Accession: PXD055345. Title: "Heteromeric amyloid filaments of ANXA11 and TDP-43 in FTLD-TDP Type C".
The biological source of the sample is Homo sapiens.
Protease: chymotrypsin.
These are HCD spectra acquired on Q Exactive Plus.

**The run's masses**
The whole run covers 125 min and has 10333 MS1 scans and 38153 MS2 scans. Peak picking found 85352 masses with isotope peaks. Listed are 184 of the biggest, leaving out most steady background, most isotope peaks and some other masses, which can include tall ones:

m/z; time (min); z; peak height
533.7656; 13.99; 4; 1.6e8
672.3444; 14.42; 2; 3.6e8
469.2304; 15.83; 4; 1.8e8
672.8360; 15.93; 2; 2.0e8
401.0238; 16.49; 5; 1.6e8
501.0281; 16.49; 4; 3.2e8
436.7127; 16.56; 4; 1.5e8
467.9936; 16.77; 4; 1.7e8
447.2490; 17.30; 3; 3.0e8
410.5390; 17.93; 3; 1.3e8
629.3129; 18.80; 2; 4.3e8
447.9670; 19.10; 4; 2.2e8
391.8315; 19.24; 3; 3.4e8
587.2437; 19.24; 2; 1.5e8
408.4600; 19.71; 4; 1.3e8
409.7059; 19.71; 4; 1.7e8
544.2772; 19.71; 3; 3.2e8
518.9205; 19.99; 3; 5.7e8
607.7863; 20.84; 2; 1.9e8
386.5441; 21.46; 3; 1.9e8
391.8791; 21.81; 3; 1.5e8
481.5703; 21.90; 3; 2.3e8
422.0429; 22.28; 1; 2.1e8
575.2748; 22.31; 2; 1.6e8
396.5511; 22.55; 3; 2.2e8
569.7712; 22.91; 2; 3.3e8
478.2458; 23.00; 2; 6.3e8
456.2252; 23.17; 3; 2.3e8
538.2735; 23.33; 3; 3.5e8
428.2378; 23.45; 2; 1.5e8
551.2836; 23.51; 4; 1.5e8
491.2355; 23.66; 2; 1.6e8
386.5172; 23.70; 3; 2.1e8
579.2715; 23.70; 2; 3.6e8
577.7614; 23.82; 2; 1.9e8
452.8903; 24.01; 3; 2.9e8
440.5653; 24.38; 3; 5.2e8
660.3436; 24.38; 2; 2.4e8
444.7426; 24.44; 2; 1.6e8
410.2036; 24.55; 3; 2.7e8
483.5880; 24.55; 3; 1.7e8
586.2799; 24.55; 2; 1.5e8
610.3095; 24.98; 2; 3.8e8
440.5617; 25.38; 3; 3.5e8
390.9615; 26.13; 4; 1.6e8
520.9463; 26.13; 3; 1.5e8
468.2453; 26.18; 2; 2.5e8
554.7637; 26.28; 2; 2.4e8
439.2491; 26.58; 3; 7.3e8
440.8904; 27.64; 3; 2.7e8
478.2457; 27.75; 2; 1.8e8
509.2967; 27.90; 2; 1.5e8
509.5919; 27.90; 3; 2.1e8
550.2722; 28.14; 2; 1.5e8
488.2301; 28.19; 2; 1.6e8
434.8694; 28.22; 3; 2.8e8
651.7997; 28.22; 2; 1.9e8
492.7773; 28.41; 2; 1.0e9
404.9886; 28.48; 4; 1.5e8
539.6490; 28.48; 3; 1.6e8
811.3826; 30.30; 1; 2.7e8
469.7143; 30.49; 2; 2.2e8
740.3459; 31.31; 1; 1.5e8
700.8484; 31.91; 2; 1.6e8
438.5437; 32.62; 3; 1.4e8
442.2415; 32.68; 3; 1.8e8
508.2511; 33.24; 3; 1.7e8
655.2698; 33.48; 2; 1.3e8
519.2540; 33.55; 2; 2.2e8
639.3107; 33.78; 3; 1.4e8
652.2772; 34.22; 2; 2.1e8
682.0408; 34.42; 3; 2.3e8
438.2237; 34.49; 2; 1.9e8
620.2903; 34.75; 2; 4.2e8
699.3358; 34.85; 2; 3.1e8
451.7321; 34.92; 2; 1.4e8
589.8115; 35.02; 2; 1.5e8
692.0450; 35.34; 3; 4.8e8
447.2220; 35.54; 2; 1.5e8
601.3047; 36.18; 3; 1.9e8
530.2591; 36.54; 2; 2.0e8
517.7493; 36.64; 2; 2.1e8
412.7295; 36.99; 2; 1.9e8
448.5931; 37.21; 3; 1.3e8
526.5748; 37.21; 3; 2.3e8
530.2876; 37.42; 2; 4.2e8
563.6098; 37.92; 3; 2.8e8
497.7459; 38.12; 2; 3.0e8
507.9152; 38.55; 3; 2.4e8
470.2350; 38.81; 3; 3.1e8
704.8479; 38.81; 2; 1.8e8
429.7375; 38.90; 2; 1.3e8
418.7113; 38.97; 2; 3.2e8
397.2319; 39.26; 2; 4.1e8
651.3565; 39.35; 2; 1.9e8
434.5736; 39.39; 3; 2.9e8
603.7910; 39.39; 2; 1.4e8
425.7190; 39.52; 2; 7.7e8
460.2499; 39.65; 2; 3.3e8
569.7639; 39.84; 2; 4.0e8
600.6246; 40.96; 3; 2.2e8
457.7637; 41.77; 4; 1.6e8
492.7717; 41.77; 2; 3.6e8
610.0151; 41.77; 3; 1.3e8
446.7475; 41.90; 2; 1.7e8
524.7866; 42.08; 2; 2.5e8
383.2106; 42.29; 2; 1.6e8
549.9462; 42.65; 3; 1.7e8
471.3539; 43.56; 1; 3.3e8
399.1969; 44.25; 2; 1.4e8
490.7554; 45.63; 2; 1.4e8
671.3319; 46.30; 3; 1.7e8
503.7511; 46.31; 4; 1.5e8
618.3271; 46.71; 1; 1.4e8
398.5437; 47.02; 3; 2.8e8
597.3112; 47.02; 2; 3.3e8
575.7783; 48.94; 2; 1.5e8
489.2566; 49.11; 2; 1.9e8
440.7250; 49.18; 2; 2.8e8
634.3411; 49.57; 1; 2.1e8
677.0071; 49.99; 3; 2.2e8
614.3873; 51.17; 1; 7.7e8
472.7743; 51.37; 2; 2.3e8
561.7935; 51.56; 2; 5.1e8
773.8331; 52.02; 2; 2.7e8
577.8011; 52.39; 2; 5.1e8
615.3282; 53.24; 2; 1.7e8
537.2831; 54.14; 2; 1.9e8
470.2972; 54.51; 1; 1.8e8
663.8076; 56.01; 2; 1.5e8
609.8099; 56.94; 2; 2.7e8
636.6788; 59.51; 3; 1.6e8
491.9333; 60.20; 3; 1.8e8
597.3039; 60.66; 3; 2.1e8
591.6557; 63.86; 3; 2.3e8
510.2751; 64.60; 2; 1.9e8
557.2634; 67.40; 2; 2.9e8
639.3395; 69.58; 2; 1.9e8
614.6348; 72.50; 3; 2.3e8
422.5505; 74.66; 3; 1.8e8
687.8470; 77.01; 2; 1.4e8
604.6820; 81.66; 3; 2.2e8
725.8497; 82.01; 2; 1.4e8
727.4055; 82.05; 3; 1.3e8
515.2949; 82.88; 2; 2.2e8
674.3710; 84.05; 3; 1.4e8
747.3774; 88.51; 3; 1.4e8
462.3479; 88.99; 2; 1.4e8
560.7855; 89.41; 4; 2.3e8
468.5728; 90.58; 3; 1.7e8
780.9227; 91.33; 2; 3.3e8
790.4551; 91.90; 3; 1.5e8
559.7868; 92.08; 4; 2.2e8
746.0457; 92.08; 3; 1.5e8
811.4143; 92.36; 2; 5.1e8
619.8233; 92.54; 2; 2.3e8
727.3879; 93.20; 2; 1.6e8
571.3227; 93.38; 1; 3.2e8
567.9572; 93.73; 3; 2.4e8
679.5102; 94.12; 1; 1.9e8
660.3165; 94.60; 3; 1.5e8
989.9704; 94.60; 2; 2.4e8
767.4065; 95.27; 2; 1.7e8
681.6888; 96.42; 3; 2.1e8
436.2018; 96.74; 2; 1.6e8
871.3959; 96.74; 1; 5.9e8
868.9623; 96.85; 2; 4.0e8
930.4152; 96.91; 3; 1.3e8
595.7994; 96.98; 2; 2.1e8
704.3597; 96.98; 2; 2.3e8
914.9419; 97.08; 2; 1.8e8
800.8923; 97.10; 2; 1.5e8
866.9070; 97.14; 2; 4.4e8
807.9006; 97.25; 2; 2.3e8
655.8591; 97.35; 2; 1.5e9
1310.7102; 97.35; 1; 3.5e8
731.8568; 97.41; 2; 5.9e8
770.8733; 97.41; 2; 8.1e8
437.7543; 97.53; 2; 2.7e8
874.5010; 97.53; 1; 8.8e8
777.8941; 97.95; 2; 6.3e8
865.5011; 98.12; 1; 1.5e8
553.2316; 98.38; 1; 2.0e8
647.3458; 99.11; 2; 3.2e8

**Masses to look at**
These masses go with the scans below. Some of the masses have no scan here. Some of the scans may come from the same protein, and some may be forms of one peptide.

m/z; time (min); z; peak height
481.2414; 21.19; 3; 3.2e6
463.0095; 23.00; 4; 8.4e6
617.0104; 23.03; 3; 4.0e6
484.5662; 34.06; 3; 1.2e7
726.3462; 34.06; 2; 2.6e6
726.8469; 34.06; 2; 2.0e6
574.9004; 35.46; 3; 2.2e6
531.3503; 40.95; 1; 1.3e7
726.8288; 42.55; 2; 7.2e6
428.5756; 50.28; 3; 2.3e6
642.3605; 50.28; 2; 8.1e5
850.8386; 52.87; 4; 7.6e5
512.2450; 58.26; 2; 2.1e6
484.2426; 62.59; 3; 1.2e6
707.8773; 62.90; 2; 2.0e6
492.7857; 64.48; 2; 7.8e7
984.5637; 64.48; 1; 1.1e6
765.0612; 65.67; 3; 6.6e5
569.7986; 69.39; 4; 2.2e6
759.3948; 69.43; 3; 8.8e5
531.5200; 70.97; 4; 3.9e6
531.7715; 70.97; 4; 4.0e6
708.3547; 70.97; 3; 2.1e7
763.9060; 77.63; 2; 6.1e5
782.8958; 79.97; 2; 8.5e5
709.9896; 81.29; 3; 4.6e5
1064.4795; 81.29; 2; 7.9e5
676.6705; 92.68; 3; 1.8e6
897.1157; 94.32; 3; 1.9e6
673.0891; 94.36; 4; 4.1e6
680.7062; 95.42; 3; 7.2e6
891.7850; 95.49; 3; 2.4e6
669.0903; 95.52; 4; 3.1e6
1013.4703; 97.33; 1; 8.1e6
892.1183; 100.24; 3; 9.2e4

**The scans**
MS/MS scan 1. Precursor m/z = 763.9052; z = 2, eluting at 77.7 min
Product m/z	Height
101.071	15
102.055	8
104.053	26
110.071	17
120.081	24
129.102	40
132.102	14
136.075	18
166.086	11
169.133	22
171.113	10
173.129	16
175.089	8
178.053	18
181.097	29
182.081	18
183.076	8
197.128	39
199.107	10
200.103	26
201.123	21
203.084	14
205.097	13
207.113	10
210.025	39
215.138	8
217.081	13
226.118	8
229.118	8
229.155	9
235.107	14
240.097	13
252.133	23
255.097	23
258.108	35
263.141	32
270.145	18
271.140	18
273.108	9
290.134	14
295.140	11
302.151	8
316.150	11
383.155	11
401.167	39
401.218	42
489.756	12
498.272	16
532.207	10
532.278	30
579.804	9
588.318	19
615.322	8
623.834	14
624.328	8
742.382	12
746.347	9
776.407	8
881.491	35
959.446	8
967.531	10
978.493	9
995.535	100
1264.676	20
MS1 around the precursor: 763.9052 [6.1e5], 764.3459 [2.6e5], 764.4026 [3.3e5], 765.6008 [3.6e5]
Fragment annotation: 132.102: y1; 263.141: y2; 532.278: y5; 200.103: b2; 271.140: b3; 881.491: b9; 995.535: b10; 498.272: b10++; 1264.676: b13; 183.076: b2-NH3; 489.756: b10-NH3++; 588.318: b12-H2O++; 623.834: b13-H2O++; 624.328: b13-NH3++; 252.133: PTA-H2O internal; 270.145: PTA internal; 101.071: imm Q; 104.053: imm M
Best match: AQAVGRNIANPTAML (highly likely)

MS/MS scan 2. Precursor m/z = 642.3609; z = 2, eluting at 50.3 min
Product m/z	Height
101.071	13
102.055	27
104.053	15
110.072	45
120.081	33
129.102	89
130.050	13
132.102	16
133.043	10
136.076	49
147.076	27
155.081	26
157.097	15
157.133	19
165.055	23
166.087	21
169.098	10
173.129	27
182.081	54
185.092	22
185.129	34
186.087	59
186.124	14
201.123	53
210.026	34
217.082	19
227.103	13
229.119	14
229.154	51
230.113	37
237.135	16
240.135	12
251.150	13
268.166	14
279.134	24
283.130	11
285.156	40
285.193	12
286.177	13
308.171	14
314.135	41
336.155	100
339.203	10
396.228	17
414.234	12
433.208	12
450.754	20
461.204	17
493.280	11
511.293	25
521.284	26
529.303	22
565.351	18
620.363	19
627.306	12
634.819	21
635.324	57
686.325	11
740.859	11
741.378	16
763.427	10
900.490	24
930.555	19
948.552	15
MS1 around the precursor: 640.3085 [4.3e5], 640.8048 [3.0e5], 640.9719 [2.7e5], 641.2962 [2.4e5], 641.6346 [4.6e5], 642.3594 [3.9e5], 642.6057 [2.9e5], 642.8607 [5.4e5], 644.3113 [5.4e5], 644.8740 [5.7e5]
Fragment annotation: 182.081: y1; 336.155: y3; 763.427: y7; 900.490: y8; 450.754: y8++; 186.087: b2; 285.156: b3; 521.284: b5; 620.363: b6; 948.552: b9; 930.555: b9-H2O; 268.166: LPG internal; 110.072: imm H; 136.076: imm Y
Best match: ANVVHVKSLPGY (almost certain)

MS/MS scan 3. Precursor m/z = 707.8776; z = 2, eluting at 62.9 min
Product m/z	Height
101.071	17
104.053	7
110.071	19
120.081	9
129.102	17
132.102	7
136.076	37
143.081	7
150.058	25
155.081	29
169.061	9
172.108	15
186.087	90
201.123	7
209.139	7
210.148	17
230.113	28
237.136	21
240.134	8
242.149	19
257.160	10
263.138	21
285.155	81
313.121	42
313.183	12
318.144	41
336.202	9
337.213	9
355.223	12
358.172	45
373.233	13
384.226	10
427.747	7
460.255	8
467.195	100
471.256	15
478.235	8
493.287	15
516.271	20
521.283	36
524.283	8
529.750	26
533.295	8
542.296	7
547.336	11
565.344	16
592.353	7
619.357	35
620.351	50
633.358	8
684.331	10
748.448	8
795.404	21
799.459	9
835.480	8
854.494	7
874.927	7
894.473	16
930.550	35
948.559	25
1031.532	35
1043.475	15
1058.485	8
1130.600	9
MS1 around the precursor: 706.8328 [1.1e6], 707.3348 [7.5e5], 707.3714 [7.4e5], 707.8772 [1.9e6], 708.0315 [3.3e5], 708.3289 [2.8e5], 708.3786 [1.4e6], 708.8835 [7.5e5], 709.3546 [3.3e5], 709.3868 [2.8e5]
Relative to scan 2, the neutral mass is about 131.03 Da heavier. The peaks in common include scan 2's b2, b3, b5, b6 and b9. Shifted by that mass, divided by the ion's charge: that scan's y1 to 313.121 (y2 here), y3 to 467.195 (y4 here), y7 to 894.473 (y8 here), y8 to 1031.532 (y9 here), y8++ to 516.271 (y9++ here).
Fragment annotation: 150.058: y1; 313.121: y2; 467.195: y4; 795.404: y7; 894.473: y8; 1031.532: y9; 516.271: y9++; 1130.600: y10; 186.087: b2; 285.155: b3; 384.226: b4; 521.283: b5; 620.351: b6; 748.448: b7; 835.480: b8; 948.559: b9; 633.358: b12++; 169.061: b2-NH3; 930.550: b9-H2O; 257.160: a3; 493.287: a5; 592.353: a6; 155.081: PG internal; 201.123: SL internal; 209.139: VH-CO internal; 237.136: VH internal; 318.144: PGY internal; 336.202: VVH internal; 104.053: imm M; 110.071: imm H; 136.076: imm Y
Best match: ANVVHVKSLPGYM (almost certain)

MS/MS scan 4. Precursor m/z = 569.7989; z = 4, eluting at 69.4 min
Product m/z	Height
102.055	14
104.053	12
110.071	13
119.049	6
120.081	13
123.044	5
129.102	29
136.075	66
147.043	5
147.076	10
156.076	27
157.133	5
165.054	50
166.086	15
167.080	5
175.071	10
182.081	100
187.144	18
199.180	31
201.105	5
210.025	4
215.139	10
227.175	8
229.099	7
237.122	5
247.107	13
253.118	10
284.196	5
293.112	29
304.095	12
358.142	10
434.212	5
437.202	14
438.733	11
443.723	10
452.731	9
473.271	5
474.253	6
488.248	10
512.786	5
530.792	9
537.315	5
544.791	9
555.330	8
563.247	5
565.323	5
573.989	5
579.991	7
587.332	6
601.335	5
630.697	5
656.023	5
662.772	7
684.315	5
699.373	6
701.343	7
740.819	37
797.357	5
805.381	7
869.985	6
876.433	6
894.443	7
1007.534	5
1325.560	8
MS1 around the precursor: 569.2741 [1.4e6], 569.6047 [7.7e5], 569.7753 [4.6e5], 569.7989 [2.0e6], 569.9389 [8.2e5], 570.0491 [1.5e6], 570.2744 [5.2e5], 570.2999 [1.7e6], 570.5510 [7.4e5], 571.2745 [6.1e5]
Fragment annotation: 182.081: y1; 175.071: b2; 563.247: b5; 805.381: b7; 452.731: b8++; 488.248: b9++; 544.791: b10++; 601.335: b11++; 579.991: b16+++; 656.023: b18+++; 293.112: y2-H2O; 443.723: b8-H2O++; 147.076: a2; 284.196: VAI internal; 358.142: PME internal; 102.055: imm E; 104.053: imm M; 110.071: imm H; 136.075: imm Y
Best match: SSMKENKVAIIGKIHTPMEY (almost certain)

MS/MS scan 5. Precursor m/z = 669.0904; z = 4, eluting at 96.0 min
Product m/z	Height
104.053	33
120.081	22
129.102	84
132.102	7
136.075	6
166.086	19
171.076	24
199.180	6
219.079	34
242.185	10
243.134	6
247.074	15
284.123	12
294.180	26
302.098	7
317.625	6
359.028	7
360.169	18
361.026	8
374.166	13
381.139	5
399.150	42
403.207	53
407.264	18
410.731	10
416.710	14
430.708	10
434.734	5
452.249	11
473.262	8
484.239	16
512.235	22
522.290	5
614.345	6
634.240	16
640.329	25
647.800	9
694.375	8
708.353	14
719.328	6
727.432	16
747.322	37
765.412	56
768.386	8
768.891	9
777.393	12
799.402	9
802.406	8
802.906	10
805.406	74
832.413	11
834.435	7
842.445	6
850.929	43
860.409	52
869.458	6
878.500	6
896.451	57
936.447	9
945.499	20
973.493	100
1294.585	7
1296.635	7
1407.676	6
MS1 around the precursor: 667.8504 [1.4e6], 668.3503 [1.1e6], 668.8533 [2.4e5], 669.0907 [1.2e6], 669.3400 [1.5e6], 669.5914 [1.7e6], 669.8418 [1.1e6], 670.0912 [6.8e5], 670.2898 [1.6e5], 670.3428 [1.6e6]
Fragment annotation: 166.086: y1; 294.180: y2; 407.264: y3; 522.290: y4; 708.353: y6; 805.406: y7; 403.207: y7++; 936.447: y8; 802.406: y14++; 850.929: y15++; 640.329: y22++++; 247.074: b2; 634.240: b5; 317.625: b5++; 747.322: b6; 374.166: b6++; 860.409: b7; 430.708: b7++; 973.493: b8; 1296.635: b11; 777.393: b13++; 869.458: b15++; 768.386: b13-H2O++; 219.079: a2; 719.328: a6; 832.413: a7; 945.499: a8; 242.185: LK internal; 243.134: EL internal; 284.123: PGE internal; 302.098: GED internal; 399.150: PGED internal; 452.249: PPEK internal; 484.239: PEKE internal; 512.235: PGEDL internal; 694.375: PPEKEL internal; 104.053: imm M; 120.081: imm F; 768.891: b13-H2O++ isotope; 802.906: y14++ isotope
Best match: DMAC[+57.0215]RIILPPEKELAMPGEDLKF (almost certain)

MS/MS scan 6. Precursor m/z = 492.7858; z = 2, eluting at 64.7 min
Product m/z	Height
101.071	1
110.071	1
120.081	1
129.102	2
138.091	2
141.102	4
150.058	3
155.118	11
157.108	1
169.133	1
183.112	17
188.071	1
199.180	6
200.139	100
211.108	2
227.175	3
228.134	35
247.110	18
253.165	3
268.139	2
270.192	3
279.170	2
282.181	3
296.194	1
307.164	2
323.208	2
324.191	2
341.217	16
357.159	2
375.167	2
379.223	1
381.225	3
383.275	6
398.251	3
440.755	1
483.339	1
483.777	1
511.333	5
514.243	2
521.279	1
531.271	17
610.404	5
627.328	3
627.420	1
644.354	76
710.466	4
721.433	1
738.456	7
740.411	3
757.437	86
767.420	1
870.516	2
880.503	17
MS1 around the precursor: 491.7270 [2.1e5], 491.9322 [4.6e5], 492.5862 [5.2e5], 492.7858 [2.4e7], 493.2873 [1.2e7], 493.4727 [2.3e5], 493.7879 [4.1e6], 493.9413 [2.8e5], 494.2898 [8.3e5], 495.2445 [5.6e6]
Fragment annotation: 150.058: y1; 247.110: y2; 375.167: y3; 531.271: y4; 644.354: y5; 757.437: y6; 379.223: y6++; 870.516: y7; 228.134: b2; 341.217: b3; 610.404: b5; 738.456: b6; 357.159: y3-H2O; 514.243: y4-NH3; 627.328: y5-NH3; 740.411: y6-NH3; 211.108: b2-NH3; 323.208: b3-H2O; 324.191: b3-NH3; 721.433: b6-NH3; 200.139: a2; 710.466: a6; 483.777: precursor-H2O++; 199.180: LI-CO internal; 227.175: LI internal; 270.192: LR internal; 383.275: ILR internal; 398.251: LRQ internal; 511.333: ILRQ internal; 101.071: imm Q
Best match: NLILRQPM (almost certain)

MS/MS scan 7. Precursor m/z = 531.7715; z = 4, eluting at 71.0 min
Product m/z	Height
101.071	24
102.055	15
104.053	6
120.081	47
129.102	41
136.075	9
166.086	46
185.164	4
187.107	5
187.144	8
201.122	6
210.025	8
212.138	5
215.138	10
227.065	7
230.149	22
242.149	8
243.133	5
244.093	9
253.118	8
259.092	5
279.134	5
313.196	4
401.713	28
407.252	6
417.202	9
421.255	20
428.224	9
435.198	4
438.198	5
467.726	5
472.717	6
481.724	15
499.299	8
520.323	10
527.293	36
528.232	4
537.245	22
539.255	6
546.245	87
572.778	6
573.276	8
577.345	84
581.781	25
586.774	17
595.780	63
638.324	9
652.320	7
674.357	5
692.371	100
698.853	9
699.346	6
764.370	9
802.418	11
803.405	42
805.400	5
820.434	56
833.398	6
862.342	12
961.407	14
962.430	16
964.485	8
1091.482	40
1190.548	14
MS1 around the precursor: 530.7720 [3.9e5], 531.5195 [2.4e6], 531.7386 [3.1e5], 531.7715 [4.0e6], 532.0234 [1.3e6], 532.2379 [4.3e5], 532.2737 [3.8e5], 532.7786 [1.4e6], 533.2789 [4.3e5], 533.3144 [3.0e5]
Fragment annotation: 166.086: y1; 421.255: y3; 520.323: y4; 577.345: y5; 692.371: y6; 820.434: y7; 230.149: b2; 833.398: b8; 417.202: b8++; 481.724: b9++; 1091.482: b10; 546.245: b10++; 1190.548: b11; 595.780: b11++; 652.320: b12++; 674.357: y6-H2O; 802.418: y7-H2O; 803.405: y7-NH3; 401.713: y7-H2O++; 212.138: b2-H2O; 472.717: b9-H2O++; 537.245: b10-H2O++; 586.774: b11-H2O++; 805.400: a8; 242.149: IQ internal; 244.093: QD internal; 259.092: EE internal; 313.196: GVR internal; 428.224: DGVR internal; 101.071: imm Q; 102.055: imm E; 120.081: imm F
Best match: TKTKGDSDEEVIQDGVRVF picked at isotope +1 (almost certain)

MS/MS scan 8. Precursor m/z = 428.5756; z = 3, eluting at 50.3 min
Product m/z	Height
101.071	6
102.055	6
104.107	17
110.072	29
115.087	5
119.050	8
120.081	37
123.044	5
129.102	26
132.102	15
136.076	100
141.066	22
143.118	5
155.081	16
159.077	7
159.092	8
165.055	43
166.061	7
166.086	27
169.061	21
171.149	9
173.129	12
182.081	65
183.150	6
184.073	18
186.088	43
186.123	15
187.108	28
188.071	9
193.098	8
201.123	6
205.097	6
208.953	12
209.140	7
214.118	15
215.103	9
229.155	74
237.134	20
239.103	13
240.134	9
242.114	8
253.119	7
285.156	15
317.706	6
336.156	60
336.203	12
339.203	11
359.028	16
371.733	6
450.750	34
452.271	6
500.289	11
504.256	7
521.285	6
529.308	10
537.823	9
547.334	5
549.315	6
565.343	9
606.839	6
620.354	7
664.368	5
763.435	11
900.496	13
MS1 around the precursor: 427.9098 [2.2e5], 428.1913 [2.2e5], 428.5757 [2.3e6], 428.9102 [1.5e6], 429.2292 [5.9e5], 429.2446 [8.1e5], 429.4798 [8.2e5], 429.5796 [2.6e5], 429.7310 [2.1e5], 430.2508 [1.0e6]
Same neutral mass as scan 2, in a different charge state and at about the same time. The peaks in common include scan 2's b3, b5, b6, y1, y3, y7, y8 and y8++.
Fragment annotation: 182.081: y1; 239.103: y2; 336.156: y3; 664.368: y6; 763.435: y7; 900.496: y8; 450.750: y8++; 500.289: y9++; 606.839: y11++; 186.088: b2; 285.156: b3; 521.285: b5; 620.354: b6; 169.061: b2-NH3; 504.256: b5-NH3; 155.081: PG internal; 173.129: SL-CO internal; 186.123: NV-CO internal; 201.123: SL internal; 209.140: VH-CO internal; 214.118: NV internal; 237.134: VH internal; 336.203: VVH internal; 110.072: imm H; 136.076: imm Y
Best match: ANVVHVKSLPGY (almost certain)

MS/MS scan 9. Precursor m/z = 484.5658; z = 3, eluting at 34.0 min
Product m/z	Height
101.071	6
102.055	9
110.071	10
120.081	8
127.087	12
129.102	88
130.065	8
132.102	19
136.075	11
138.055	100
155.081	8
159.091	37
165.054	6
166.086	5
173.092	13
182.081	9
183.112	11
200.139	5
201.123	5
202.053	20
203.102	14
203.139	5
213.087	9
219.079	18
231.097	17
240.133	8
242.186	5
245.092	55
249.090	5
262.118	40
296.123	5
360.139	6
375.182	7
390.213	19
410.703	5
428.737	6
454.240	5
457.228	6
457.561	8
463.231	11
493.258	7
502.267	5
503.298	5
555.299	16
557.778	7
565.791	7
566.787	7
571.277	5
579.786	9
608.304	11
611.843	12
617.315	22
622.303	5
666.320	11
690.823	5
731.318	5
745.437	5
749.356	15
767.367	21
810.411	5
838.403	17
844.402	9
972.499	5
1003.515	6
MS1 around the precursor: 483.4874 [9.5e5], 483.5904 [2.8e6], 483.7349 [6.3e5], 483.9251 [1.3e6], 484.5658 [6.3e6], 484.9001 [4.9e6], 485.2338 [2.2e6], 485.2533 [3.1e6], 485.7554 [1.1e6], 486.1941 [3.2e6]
Fragment annotation: 262.118: y2; 390.213: y3; 503.298: y4; 745.437: y6; 1003.515: y8; 502.267: y8++; 566.787: y9++; 617.315: y10++; 690.823: y11++; 219.079: b2; 428.737: y7-H2O++; 493.258: y8-H2O++; 557.778: y9-H2O++; 608.304: y10-H2O++; 155.081: b2-CH4SO; 463.231: precursor-CH4SO+++; 360.139: TEE internal; 102.055: imm E; 159.091: imm W
Best match: AM[+15.9949]TEEEKNIKWG (almost certain)

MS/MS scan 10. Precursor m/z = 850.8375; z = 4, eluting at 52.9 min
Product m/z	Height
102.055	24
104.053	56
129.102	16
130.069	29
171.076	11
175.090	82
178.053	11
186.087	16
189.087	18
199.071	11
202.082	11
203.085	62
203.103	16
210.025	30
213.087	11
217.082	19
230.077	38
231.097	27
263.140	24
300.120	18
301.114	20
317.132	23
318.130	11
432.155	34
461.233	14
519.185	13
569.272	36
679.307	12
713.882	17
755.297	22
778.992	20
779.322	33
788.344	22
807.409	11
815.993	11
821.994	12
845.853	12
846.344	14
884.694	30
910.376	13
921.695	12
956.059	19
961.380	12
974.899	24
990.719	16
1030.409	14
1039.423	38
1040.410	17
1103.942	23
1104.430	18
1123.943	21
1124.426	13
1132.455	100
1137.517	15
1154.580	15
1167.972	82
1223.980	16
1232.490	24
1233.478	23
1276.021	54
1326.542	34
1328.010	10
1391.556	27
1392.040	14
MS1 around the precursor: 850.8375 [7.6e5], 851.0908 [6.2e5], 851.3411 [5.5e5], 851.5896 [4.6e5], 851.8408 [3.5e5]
Fragment annotation: 263.140: y2; 807.409: y6; 461.233: y7++; 1137.517: y9; 569.272: y9++; 788.344: y13++; 845.853: y14++; 910.376: y15++; 974.899: y16++; 1039.423: y17++; 1103.942: y18++; 1132.455: y19++; 755.297: y19+++; 1167.972: y20++; 778.992: y20+++; 1232.490: y21++; 821.994: y21+++; 1276.021: y22++; 1326.542: y23++; 884.694: y23+++; 961.380: y25+++; 203.085: b2; 317.132: b3; 432.155: b4; 519.185: b5; 1030.409: y17-H2O++; 1123.943: y19-NH3++; 1223.980: y21-NH3++; 175.090: a2; 846.344: precursor-H2O++++; 171.076: ST-H2O internal; 186.087: AN internal; 189.087: ST internal; 199.071: SE-H2O internal; 202.082: ND-CO internal; 203.103: TE-CO internal; 213.087: TE-H2O internal; 217.082: SE internal; 230.077: ND internal; 231.097: TE internal; 300.120: STE-H2O internal; 301.114: AND internal; 318.130: STE internal; 102.055: imm E; 104.053: imm M; 779.322: y20+++ isotope
Best match: MANDSTETSEAGEEEEDHEGDSENKERMPF (almost certain)

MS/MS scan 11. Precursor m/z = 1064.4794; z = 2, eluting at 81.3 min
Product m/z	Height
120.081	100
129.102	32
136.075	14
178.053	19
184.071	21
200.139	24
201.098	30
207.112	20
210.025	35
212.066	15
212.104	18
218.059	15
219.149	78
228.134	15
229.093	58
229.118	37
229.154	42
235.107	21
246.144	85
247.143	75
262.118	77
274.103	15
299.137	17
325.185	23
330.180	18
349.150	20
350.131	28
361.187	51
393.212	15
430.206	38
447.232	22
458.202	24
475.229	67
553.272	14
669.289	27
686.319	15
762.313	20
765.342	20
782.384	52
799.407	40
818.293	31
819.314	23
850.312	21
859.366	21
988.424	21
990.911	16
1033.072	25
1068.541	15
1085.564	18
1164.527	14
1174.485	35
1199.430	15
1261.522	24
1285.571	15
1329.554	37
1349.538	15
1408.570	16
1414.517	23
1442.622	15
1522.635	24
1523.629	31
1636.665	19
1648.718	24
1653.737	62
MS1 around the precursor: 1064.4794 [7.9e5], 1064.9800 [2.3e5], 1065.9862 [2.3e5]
Fragment annotation: 246.144: y2; 393.212: y3; 1329.554: y12; 1653.737: y15; 247.143: b2; 361.187: b3; 475.229: b4; 686.319: b6; 799.407: b7; 1085.564: b10; 1648.718: b15; 228.134: y2-H2O; 229.118: y2-NH3; 458.202: b4-NH3; 782.384: b7-NH3; 1068.541: b10-NH3; 859.366: b16-H2O++; 219.149: a2; 447.232: a4; 201.098: NN-CO internal; 207.112: SF-CO internal; 212.104: NP internal; 218.059: C[+57.0215]G internal; 229.093: NN internal; 235.107: SF internal; 262.118: FN internal; 274.103: GES internal; 325.185: PNI internal; 349.150: SFN internal; 120.081: imm F
Best match: VFNNPNIKGTC[+57.0215]GC[+57.0215]GESFNI (almost certain)

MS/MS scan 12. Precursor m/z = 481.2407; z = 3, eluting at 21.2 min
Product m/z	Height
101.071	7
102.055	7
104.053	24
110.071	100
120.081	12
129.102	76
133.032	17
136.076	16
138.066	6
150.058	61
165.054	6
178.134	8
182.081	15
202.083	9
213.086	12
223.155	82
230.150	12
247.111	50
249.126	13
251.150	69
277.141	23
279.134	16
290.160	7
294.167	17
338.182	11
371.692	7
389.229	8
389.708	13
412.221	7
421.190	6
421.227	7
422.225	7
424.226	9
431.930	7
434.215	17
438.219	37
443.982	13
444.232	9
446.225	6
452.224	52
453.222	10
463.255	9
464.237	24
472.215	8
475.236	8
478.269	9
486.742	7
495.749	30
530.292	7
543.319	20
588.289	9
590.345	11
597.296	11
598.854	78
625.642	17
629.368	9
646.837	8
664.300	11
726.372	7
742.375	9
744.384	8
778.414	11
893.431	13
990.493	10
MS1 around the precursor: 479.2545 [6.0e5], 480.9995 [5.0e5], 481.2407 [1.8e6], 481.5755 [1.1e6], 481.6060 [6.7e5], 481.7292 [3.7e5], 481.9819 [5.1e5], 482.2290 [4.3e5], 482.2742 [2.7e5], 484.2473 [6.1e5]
Fragment annotation: no assignments
Best match: not identified

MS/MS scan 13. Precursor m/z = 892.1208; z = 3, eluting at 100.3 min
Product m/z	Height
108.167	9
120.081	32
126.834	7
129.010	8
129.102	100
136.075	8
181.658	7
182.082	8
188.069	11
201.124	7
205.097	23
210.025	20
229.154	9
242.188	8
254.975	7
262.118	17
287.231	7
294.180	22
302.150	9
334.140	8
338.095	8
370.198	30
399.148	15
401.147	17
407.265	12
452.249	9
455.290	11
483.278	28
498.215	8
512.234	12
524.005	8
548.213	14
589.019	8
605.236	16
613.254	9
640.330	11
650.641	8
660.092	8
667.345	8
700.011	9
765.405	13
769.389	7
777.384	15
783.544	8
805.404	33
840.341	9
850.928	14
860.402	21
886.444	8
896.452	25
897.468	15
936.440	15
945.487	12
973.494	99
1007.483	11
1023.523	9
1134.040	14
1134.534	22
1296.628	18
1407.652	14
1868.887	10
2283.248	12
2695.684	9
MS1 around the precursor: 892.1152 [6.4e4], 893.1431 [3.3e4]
Fragment annotation: 294.180: y2; 407.265: y3; 805.404: y7; 936.440: y8; 1007.483: y9; 850.928: y15++; 860.402: b7; 973.494: b8; 1296.628: b11; 777.384: b13++; 1134.040: b20++; 399.148: PGED internal; 452.249: PPEK internal; 512.234: PGEDL internal; 640.330: PGEDLK internal; 120.081: imm F; 1134.534: b20++ isotope
Best match: DMAC[+57.0215]RIILPPEKELAMPGEDLKF picked at isotope +1 (highly likely)

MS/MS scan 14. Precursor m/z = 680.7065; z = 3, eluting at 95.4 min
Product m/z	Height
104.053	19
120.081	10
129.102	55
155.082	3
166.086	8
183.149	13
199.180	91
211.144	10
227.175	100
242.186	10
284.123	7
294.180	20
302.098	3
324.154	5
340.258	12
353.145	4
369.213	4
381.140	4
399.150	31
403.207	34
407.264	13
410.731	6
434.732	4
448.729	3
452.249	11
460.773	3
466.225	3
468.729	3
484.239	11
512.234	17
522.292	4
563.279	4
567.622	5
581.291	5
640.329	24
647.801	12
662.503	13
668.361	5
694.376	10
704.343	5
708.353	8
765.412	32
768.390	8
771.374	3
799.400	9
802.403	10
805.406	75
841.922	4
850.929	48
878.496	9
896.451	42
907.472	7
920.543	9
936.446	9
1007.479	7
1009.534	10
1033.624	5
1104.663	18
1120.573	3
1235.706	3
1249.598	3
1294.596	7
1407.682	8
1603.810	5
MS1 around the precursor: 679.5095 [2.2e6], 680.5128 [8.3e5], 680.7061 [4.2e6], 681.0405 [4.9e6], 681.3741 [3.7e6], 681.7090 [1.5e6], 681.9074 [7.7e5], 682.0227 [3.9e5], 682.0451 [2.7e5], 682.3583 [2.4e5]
Against scan 5, the neutral mass is about 633.23 Da lighter. Shared peaks include scan 5's y3, y4, y6, y7, y7++, y8, y14++ and y15++. Moved by the same mass, divided by the ion's charge: scan 5's b7 to 227.175 (b2 here), b8 to 340.258 (b3 here), b13++ to 460.773 (b8++ here).
Fragment annotation: 166.086: y1; 294.180: y2; 407.264: y3; 522.292: y4; 708.353: y6; 805.406: y7; 403.207: y7++; 936.446: y8; 468.729: y8++; 1007.479: y9; 1120.573: y10; 1603.810: y14; 802.403: y14++; 850.929: y15++; 567.622: y15+++; 907.472: y16++; 227.175: b2; 340.258: b3; 920.543: b8; 460.773: b8++; 1033.624: b9; 1104.663: b10; 1235.706: b11; 841.922: y15-H2O++; 199.180: a2; 155.082: PG internal; 183.149: LP-CO internal; 211.144: LP internal; 242.186: LK internal; 284.123: PGE internal; 302.098: GED internal; 324.154: PPE internal; 399.150: PGED internal; 452.249: PPEK internal; 484.239: PEKE internal; 512.234: PGEDL internal; 581.291: PPEKE internal; 640.329: PGEDLK internal; 668.361: PEKELA internal; 694.376: PPEKEL internal; 104.053: imm M; 120.081: imm F
Best match: IILPPEKELAMPGEDLKF (almost certain)

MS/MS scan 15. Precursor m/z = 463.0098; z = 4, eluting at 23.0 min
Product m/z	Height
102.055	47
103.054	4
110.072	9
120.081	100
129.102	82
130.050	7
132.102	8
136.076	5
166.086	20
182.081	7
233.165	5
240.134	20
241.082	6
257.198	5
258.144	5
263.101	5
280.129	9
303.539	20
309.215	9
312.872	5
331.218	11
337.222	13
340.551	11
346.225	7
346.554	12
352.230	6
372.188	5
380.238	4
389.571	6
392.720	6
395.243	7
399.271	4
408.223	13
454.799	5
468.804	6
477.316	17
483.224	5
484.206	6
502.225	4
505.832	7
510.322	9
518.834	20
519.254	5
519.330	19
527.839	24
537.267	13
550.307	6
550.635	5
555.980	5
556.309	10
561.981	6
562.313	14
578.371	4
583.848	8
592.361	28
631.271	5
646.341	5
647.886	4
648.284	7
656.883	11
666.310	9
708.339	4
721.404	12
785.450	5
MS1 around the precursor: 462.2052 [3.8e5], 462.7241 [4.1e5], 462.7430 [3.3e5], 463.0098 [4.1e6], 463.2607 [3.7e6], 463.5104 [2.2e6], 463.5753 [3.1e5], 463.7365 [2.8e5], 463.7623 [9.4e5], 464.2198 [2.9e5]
Fragment annotation: 166.086: y1; 280.129: y2; 408.223: y3; 537.267: y4; 666.310: y5; 257.198: b2; 129.102: b2++; 477.316: b8++; 527.839: b9++; 352.230: b9+++; 592.361: b10++; 395.243: b10+++; 656.883: b11++; 721.404: b12++; 785.450: b13++; 561.981: b14+++; 263.101: y2-NH3; 519.254: y4-H2O; 468.804: b8-NH3++; 518.834: b9-H2O++; 519.330: b9-NH3++; 583.848: b10-NH3++; 240.134: KE-H2O internal; 258.144: KE internal; 372.188: EKN internal; 102.055: imm E; 120.081: imm F
Best match: KKEKARVITEEEKNF (almost certain)

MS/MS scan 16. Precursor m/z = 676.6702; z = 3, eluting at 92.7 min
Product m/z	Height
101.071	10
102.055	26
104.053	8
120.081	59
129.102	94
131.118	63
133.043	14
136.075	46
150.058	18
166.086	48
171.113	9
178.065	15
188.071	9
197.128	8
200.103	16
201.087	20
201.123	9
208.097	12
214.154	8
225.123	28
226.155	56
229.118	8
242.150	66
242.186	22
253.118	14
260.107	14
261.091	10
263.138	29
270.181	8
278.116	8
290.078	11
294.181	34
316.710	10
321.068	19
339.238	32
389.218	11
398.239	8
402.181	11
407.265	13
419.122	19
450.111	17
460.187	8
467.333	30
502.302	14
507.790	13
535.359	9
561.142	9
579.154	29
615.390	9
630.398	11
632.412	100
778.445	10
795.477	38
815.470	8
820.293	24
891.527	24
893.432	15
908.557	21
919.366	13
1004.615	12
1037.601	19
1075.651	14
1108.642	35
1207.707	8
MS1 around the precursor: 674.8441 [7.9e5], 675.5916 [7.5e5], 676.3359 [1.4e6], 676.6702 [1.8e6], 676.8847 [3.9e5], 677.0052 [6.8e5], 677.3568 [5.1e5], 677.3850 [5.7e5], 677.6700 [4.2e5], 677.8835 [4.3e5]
Fragment annotation: 166.086: y1; 294.181: y2; 407.265: y3; 535.359: y4; 632.412: y5; 316.710: y5++; 795.477: y6; 398.239: y6++; 908.557: y7; 1037.601: y8; 1108.642: y9; 1207.707: y10; 893.432: y14++; 242.150: b2; 402.181: b3; 820.293: b6; 919.366: b7; 615.390: y5-NH3; 778.445: y6-NH3; 891.527: y7-NH3; 225.123: b2-NH3; 214.154: a2; 171.113: VA internal; 201.087: AE internal; 201.123: EV-CO internal; 226.155: PK internal; 229.118: EV internal; 242.186: KI internal; 290.078: C[+57.0215]E internal; 321.068: C[+57.0215]C[+57.0215] internal; 339.238: PKI internal; 389.218: YPK internal; 419.122: C[+57.0215]EE internal; 450.111: C[+57.0215]C[+57.0215]E internal; 467.333: PKIK internal; 502.302: LYPK internal; 579.154: C[+57.0215]C[+57.0215]EE internal; 101.071: imm Q; 102.055: imm E; 120.081: imm F; 133.043: imm C(cam); 136.075: imm Y
Best match: LQC[+57.0215]C[+57.0215]EEVAELYPKIKF picked at isotope +1 (almost certain)

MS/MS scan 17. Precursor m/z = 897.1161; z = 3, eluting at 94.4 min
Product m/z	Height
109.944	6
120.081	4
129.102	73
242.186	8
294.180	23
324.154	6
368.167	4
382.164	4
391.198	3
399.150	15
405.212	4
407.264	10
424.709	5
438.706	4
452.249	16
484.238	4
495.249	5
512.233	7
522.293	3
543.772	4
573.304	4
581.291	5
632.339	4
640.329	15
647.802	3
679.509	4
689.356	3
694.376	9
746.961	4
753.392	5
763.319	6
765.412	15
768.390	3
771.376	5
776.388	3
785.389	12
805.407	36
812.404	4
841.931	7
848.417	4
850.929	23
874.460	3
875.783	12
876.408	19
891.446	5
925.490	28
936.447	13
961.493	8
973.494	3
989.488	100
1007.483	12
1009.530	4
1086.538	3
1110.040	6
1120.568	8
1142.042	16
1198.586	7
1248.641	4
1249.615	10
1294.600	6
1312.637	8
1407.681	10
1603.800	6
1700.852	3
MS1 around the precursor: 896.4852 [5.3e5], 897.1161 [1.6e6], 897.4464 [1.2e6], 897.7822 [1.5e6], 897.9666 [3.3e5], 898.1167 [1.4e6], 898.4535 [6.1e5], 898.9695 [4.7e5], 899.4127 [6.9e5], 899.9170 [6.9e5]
Against scan 5, the neutral mass is about 15.99 Da heavier. Shared peaks include scan 5's y2, y3, y4, y7, y8 and y15++. Moved by the same mass, divided by the ion's charge: scan 5's b6 to 763.319, b6++ to 382.164, b7 to 876.408, b7++ to 438.706, b8 to 989.488.
Fragment annotation: 294.180: y2; 407.264: y3; 522.293: y4; 805.407: y7; 936.447: y8; 1007.483: y9; 1120.568: y10; 1249.615: y11; 689.356: y12++; 1603.800: y14; 1700.852: y15; 850.929: y15++; 763.319: b6; 382.164: b6++; 876.408: b7; 438.706: b7++; 989.488: b8; 495.249: b8++; 1086.538: b9; 543.772: b9++; 1312.637: b11; 785.389: b13++; 841.931: b14++; 1142.042: b20++; 1198.586: b21++; 812.404: b7-CH4SO; 925.490: b8-CH4SO; 1248.641: b11-CH4SO; 776.388: b13-H2O++; 961.493: a8; 875.783: precursor-CH4SO+++; 891.446: precursor-NH3+++; 242.186: LK internal; 324.154: PPE internal; 399.150: PGED internal; 452.249: PPEK internal; 484.238: PEKE internal; 512.233: PGEDL internal; 581.291: PPEKE internal; 640.329: PGEDLK internal; 694.376: PPEKEL internal; 120.081: imm F
Best match: DM[+15.9949]AC[+57.0215]RIILPPEKELAMPGEDLKF (almost certain)

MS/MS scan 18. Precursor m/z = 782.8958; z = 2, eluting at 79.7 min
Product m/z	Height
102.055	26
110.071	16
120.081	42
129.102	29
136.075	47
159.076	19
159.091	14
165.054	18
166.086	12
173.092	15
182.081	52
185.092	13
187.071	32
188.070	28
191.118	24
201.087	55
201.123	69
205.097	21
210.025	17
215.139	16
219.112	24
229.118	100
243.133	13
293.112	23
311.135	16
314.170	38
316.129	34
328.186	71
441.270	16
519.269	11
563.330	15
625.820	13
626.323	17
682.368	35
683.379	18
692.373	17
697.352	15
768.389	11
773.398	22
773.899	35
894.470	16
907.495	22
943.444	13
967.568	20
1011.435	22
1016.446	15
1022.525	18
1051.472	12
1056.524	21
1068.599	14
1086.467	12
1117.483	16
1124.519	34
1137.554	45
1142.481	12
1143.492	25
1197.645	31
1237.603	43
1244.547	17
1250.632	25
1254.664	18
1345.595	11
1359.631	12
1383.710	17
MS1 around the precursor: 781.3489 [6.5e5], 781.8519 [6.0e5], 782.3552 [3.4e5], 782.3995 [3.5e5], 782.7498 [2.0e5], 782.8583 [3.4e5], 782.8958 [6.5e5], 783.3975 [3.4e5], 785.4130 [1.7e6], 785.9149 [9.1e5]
Fragment annotation: 182.081: y1; 1011.435: y8; 1124.519: y9; 1237.603: y10; 229.118: b2; 328.186: b3; 441.270: b4; 1068.599: b9; 1197.645: b10; 1254.664: b11; 1383.710: b12; 293.112: y2-H2O; 201.123: a2; 102.055: imm E; 136.075: imm Y
Best match: DLVIIREQTEGEY (almost certain)

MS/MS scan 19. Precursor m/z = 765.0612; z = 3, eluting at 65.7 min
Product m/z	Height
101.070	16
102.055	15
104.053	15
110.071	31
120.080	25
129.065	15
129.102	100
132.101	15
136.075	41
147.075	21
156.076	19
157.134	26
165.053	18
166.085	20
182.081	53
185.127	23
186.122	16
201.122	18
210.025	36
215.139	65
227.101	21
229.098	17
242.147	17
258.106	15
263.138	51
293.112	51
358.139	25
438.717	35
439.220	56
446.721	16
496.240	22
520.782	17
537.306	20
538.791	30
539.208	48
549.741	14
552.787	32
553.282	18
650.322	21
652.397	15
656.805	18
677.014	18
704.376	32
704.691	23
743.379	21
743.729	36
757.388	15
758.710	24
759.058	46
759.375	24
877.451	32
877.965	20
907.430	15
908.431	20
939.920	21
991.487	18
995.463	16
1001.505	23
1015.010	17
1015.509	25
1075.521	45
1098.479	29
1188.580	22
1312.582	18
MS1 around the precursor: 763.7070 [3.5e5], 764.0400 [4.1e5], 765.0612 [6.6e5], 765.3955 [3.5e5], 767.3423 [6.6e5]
Fragment annotation: 182.081: y1; 539.208: y4; 1075.521: y9; 991.487: b9; 496.240: b9++; 552.787: b10++; 293.112: y2-H2O; 258.106: b3-CH4SO; 147.075: a2; 759.058: precursor-NH3+++; 358.139: PME internal; 102.055: imm E; 104.053: imm M; 110.071: imm H; 136.075: imm Y
Best match: SSM[+15.9949]KENKVAIIGKIHTPMEY picked at isotope +1 (highly likely)

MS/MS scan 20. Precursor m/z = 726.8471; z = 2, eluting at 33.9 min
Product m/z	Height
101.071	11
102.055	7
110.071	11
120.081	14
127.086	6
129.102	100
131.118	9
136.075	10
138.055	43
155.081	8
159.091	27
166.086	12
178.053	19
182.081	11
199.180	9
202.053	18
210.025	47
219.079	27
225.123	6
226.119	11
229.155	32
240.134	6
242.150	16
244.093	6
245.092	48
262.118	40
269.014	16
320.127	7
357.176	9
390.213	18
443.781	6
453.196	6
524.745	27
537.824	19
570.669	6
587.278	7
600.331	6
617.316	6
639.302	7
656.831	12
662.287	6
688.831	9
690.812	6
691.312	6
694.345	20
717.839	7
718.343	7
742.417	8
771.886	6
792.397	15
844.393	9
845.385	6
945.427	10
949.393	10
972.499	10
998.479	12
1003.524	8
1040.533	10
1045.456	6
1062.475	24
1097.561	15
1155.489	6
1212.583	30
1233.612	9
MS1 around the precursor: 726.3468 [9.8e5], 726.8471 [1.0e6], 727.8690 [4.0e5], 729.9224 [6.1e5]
Fragment annotation: 262.118: y2; 390.213: y3; 1003.524: y8; 1233.612: y10; 219.079: b2; 320.127: b3; 949.393: b8; 1062.475: b9; 688.831: b11++; 155.081: b2-CH4SO; 998.479: b9-CH4SO; 1045.456: b9-NH3; 587.278: b10-NH3++; 694.345: precursor-CH4SO++; 717.839: precursor-NH3++; 102.055: imm E; 159.091: imm W; 718.343: precursor-NH3++ isotope
Best match: AM[+15.9949]TEEEKNIKWG picked at isotope +1 (almost certain)

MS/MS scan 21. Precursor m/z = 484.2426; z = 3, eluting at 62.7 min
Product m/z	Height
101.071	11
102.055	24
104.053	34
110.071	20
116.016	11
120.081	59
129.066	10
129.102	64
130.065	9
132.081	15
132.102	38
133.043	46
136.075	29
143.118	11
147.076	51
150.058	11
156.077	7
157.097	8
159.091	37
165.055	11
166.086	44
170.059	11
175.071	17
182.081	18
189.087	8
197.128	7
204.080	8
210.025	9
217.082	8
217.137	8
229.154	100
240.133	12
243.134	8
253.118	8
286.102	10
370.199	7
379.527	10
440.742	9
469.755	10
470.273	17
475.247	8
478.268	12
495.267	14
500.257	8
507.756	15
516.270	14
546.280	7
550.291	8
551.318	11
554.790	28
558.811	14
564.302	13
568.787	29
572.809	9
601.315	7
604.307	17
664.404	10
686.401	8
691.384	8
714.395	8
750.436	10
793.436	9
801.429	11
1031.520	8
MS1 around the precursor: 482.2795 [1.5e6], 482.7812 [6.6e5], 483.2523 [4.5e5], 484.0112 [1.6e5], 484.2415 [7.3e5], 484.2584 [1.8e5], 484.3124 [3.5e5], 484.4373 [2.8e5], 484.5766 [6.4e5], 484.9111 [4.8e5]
Fragment annotation: no assignments
Best match: not identified

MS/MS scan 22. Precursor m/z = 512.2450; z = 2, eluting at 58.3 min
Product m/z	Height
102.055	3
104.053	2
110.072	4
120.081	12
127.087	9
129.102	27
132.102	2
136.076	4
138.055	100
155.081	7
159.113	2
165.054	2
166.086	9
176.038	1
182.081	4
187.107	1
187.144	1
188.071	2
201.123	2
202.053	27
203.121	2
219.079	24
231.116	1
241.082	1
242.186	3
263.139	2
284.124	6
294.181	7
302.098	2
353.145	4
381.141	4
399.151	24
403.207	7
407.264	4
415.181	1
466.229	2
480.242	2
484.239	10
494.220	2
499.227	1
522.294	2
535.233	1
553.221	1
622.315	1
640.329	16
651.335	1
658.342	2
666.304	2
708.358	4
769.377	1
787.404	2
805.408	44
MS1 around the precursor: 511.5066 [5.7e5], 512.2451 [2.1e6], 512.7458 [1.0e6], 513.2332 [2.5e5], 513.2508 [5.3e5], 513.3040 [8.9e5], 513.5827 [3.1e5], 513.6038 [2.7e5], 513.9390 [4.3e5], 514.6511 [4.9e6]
Compared with scan 17, the neutral mass is about 1665.85 Da lighter. The peaks in common include that scan's y2, y3, y4 and y7.
Fragment annotation: 166.086: y1; 294.181: y2; 407.264: y3; 522.294: y4; 651.335: y5; 708.358: y6; 805.408: y7; 403.207: y7++; 219.079: b2; 787.404: y7-H2O; 155.081: b2-CH4SO; 553.221: b6-CH4SO; 666.304: b7-CH4SO; 480.242: precursor-CH4SO++; 284.124: PGE internal; 302.098: GED internal; 399.151: PGED internal; 415.181: GEDL internal; 640.329: PGEDLK internal; 102.055: imm E; 104.053: imm M; 120.081: imm F
Best match: AM[+15.9949]PGEDLKF (almost certain)

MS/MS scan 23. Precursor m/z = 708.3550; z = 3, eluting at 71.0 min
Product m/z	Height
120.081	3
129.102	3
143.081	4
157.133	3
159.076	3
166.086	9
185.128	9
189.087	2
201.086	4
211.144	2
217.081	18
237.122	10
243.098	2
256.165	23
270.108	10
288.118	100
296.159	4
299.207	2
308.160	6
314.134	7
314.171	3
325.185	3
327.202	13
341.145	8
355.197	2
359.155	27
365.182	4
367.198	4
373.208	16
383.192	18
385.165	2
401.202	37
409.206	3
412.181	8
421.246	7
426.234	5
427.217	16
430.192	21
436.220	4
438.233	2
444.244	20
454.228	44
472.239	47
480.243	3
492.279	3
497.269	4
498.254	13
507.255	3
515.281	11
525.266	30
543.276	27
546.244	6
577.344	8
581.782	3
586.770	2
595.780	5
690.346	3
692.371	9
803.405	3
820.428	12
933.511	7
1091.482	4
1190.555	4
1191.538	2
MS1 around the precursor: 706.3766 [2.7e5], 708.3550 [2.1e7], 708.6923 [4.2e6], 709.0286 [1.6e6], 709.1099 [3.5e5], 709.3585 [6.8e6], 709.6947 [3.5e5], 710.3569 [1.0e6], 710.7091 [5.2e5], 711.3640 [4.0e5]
Fragment annotation: 166.086: y1; 577.344: y5; 692.371: y6; 820.428: y7; 933.511: y8; 1091.482: b10; 546.244: b10++; 1190.555: b11; 595.780: b11++; 803.405: y7-NH3; 314.171: b3-NH3; 586.770: b11-H2O++; 120.081: imm F
Best match: TKTKGDSDEEVIQDGVRVF (highly likely)

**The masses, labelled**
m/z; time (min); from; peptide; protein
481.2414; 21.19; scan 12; not assigned; -
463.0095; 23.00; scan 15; KKEKARVITEEEKNF; RPL13
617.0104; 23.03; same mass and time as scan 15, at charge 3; KKEKARVITEEEKNF; RPL13
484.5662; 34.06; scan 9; AM[+15.9949]TEEEKNIKWG; TUFM
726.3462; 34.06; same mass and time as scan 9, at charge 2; AM[+15.9949]TEEEKNIKWG; TUFM
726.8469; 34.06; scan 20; AM[+15.9949]TEEEKNIKWG picked at isotope +1; TUFM
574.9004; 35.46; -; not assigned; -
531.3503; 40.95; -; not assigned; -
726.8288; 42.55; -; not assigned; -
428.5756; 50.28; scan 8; ANVVHVKSLPGY; IDH3B
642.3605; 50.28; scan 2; ANVVHVKSLPGY; IDH3B
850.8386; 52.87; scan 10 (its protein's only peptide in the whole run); MANDSTETSEAGEEEEDHEGDSENKERMPF; VAT1L (rests on one peptide)
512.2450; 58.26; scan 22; AM[+15.9949]PGEDLKF; TUFM
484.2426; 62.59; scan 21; not assigned; -
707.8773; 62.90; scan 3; ANVVHVKSLPGYM; IDH3B
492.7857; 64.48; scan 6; NLILRQPM; TUFM
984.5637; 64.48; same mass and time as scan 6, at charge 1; NLILRQPM; TUFM
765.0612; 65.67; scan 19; SSM[+15.9949]KENKVAIIGKIHTPMEY picked at isotope +1; IDH3B
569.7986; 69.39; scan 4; SSMKENKVAIIGKIHTPMEY; IDH3B
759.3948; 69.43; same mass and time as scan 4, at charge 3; SSMKENKVAIIGKIHTPMEY; IDH3B
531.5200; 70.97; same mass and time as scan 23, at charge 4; TKTKGDSDEEVIQDGVRVF; ISCA1
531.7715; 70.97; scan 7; TKTKGDSDEEVIQDGVRVF picked at isotope +1; ISCA1
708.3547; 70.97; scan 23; TKTKGDSDEEVIQDGVRVF; ISCA1
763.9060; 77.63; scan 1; AQAVGRNIANPTAML; IDH3B
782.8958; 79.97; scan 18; DLVIIREQTEGEY; IDH3B
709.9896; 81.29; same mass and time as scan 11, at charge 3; VFNNPNIKGTC[+57.0215]GC[+57.0215]GESFNI; ISCA1
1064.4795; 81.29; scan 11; VFNNPNIKGTC[+57.0215]GC[+57.0215]GESFNI; ISCA1
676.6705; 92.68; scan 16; LQC[+57.0215]C[+57.0215]EEVAELYPKIKF picked at isotope +1; IDH3B
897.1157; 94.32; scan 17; DM[+15.9949]AC[+57.0215]RIILPPEKELAMPGEDLKF; TUFM
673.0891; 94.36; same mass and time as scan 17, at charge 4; DM[+15.9949]AC[+57.0215]RIILPPEKELAMPGEDLKF; TUFM
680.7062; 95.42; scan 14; IILPPEKELAMPGEDLKF; TUFM
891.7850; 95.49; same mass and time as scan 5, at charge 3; DMAC[+57.0215]RIILPPEKELAMPGEDLKF; TUFM
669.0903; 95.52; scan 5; DMAC[+57.0215]RIILPPEKELAMPGEDLKF; TUFM
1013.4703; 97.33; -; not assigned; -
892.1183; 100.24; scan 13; DMAC[+57.0215]RIILPPEKELAMPGEDLKF picked at isotope +1; TUFM

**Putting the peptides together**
- Scans 1, 2, 3, 4, 8, 16, 18 and 19: 6 peptides of Isocitrate dehydrogenase [NAD] subunit beta, mitochondrial (IDH3B, O43837). These scans cover residues 102-121, 140-152, 159-171, 230-245 and 312-326 of its 385 residues.
- Scans 5, 6, 9, 13, 14, 17, 20 and 22: 5 peptides of Elongation factor Tu, mitochondrial (TUFM, P49411). These scans cover residues 387-417 and 444-455 of its 455 residues.
- Scans 7, 11 and 23: 2 peptides of Iron-sulfur cluster assembly 1 homolog, mitochondrial (ISCA1, Q9BUE6). These scans cover residues 67-85 and 111-129 of its 129 residues.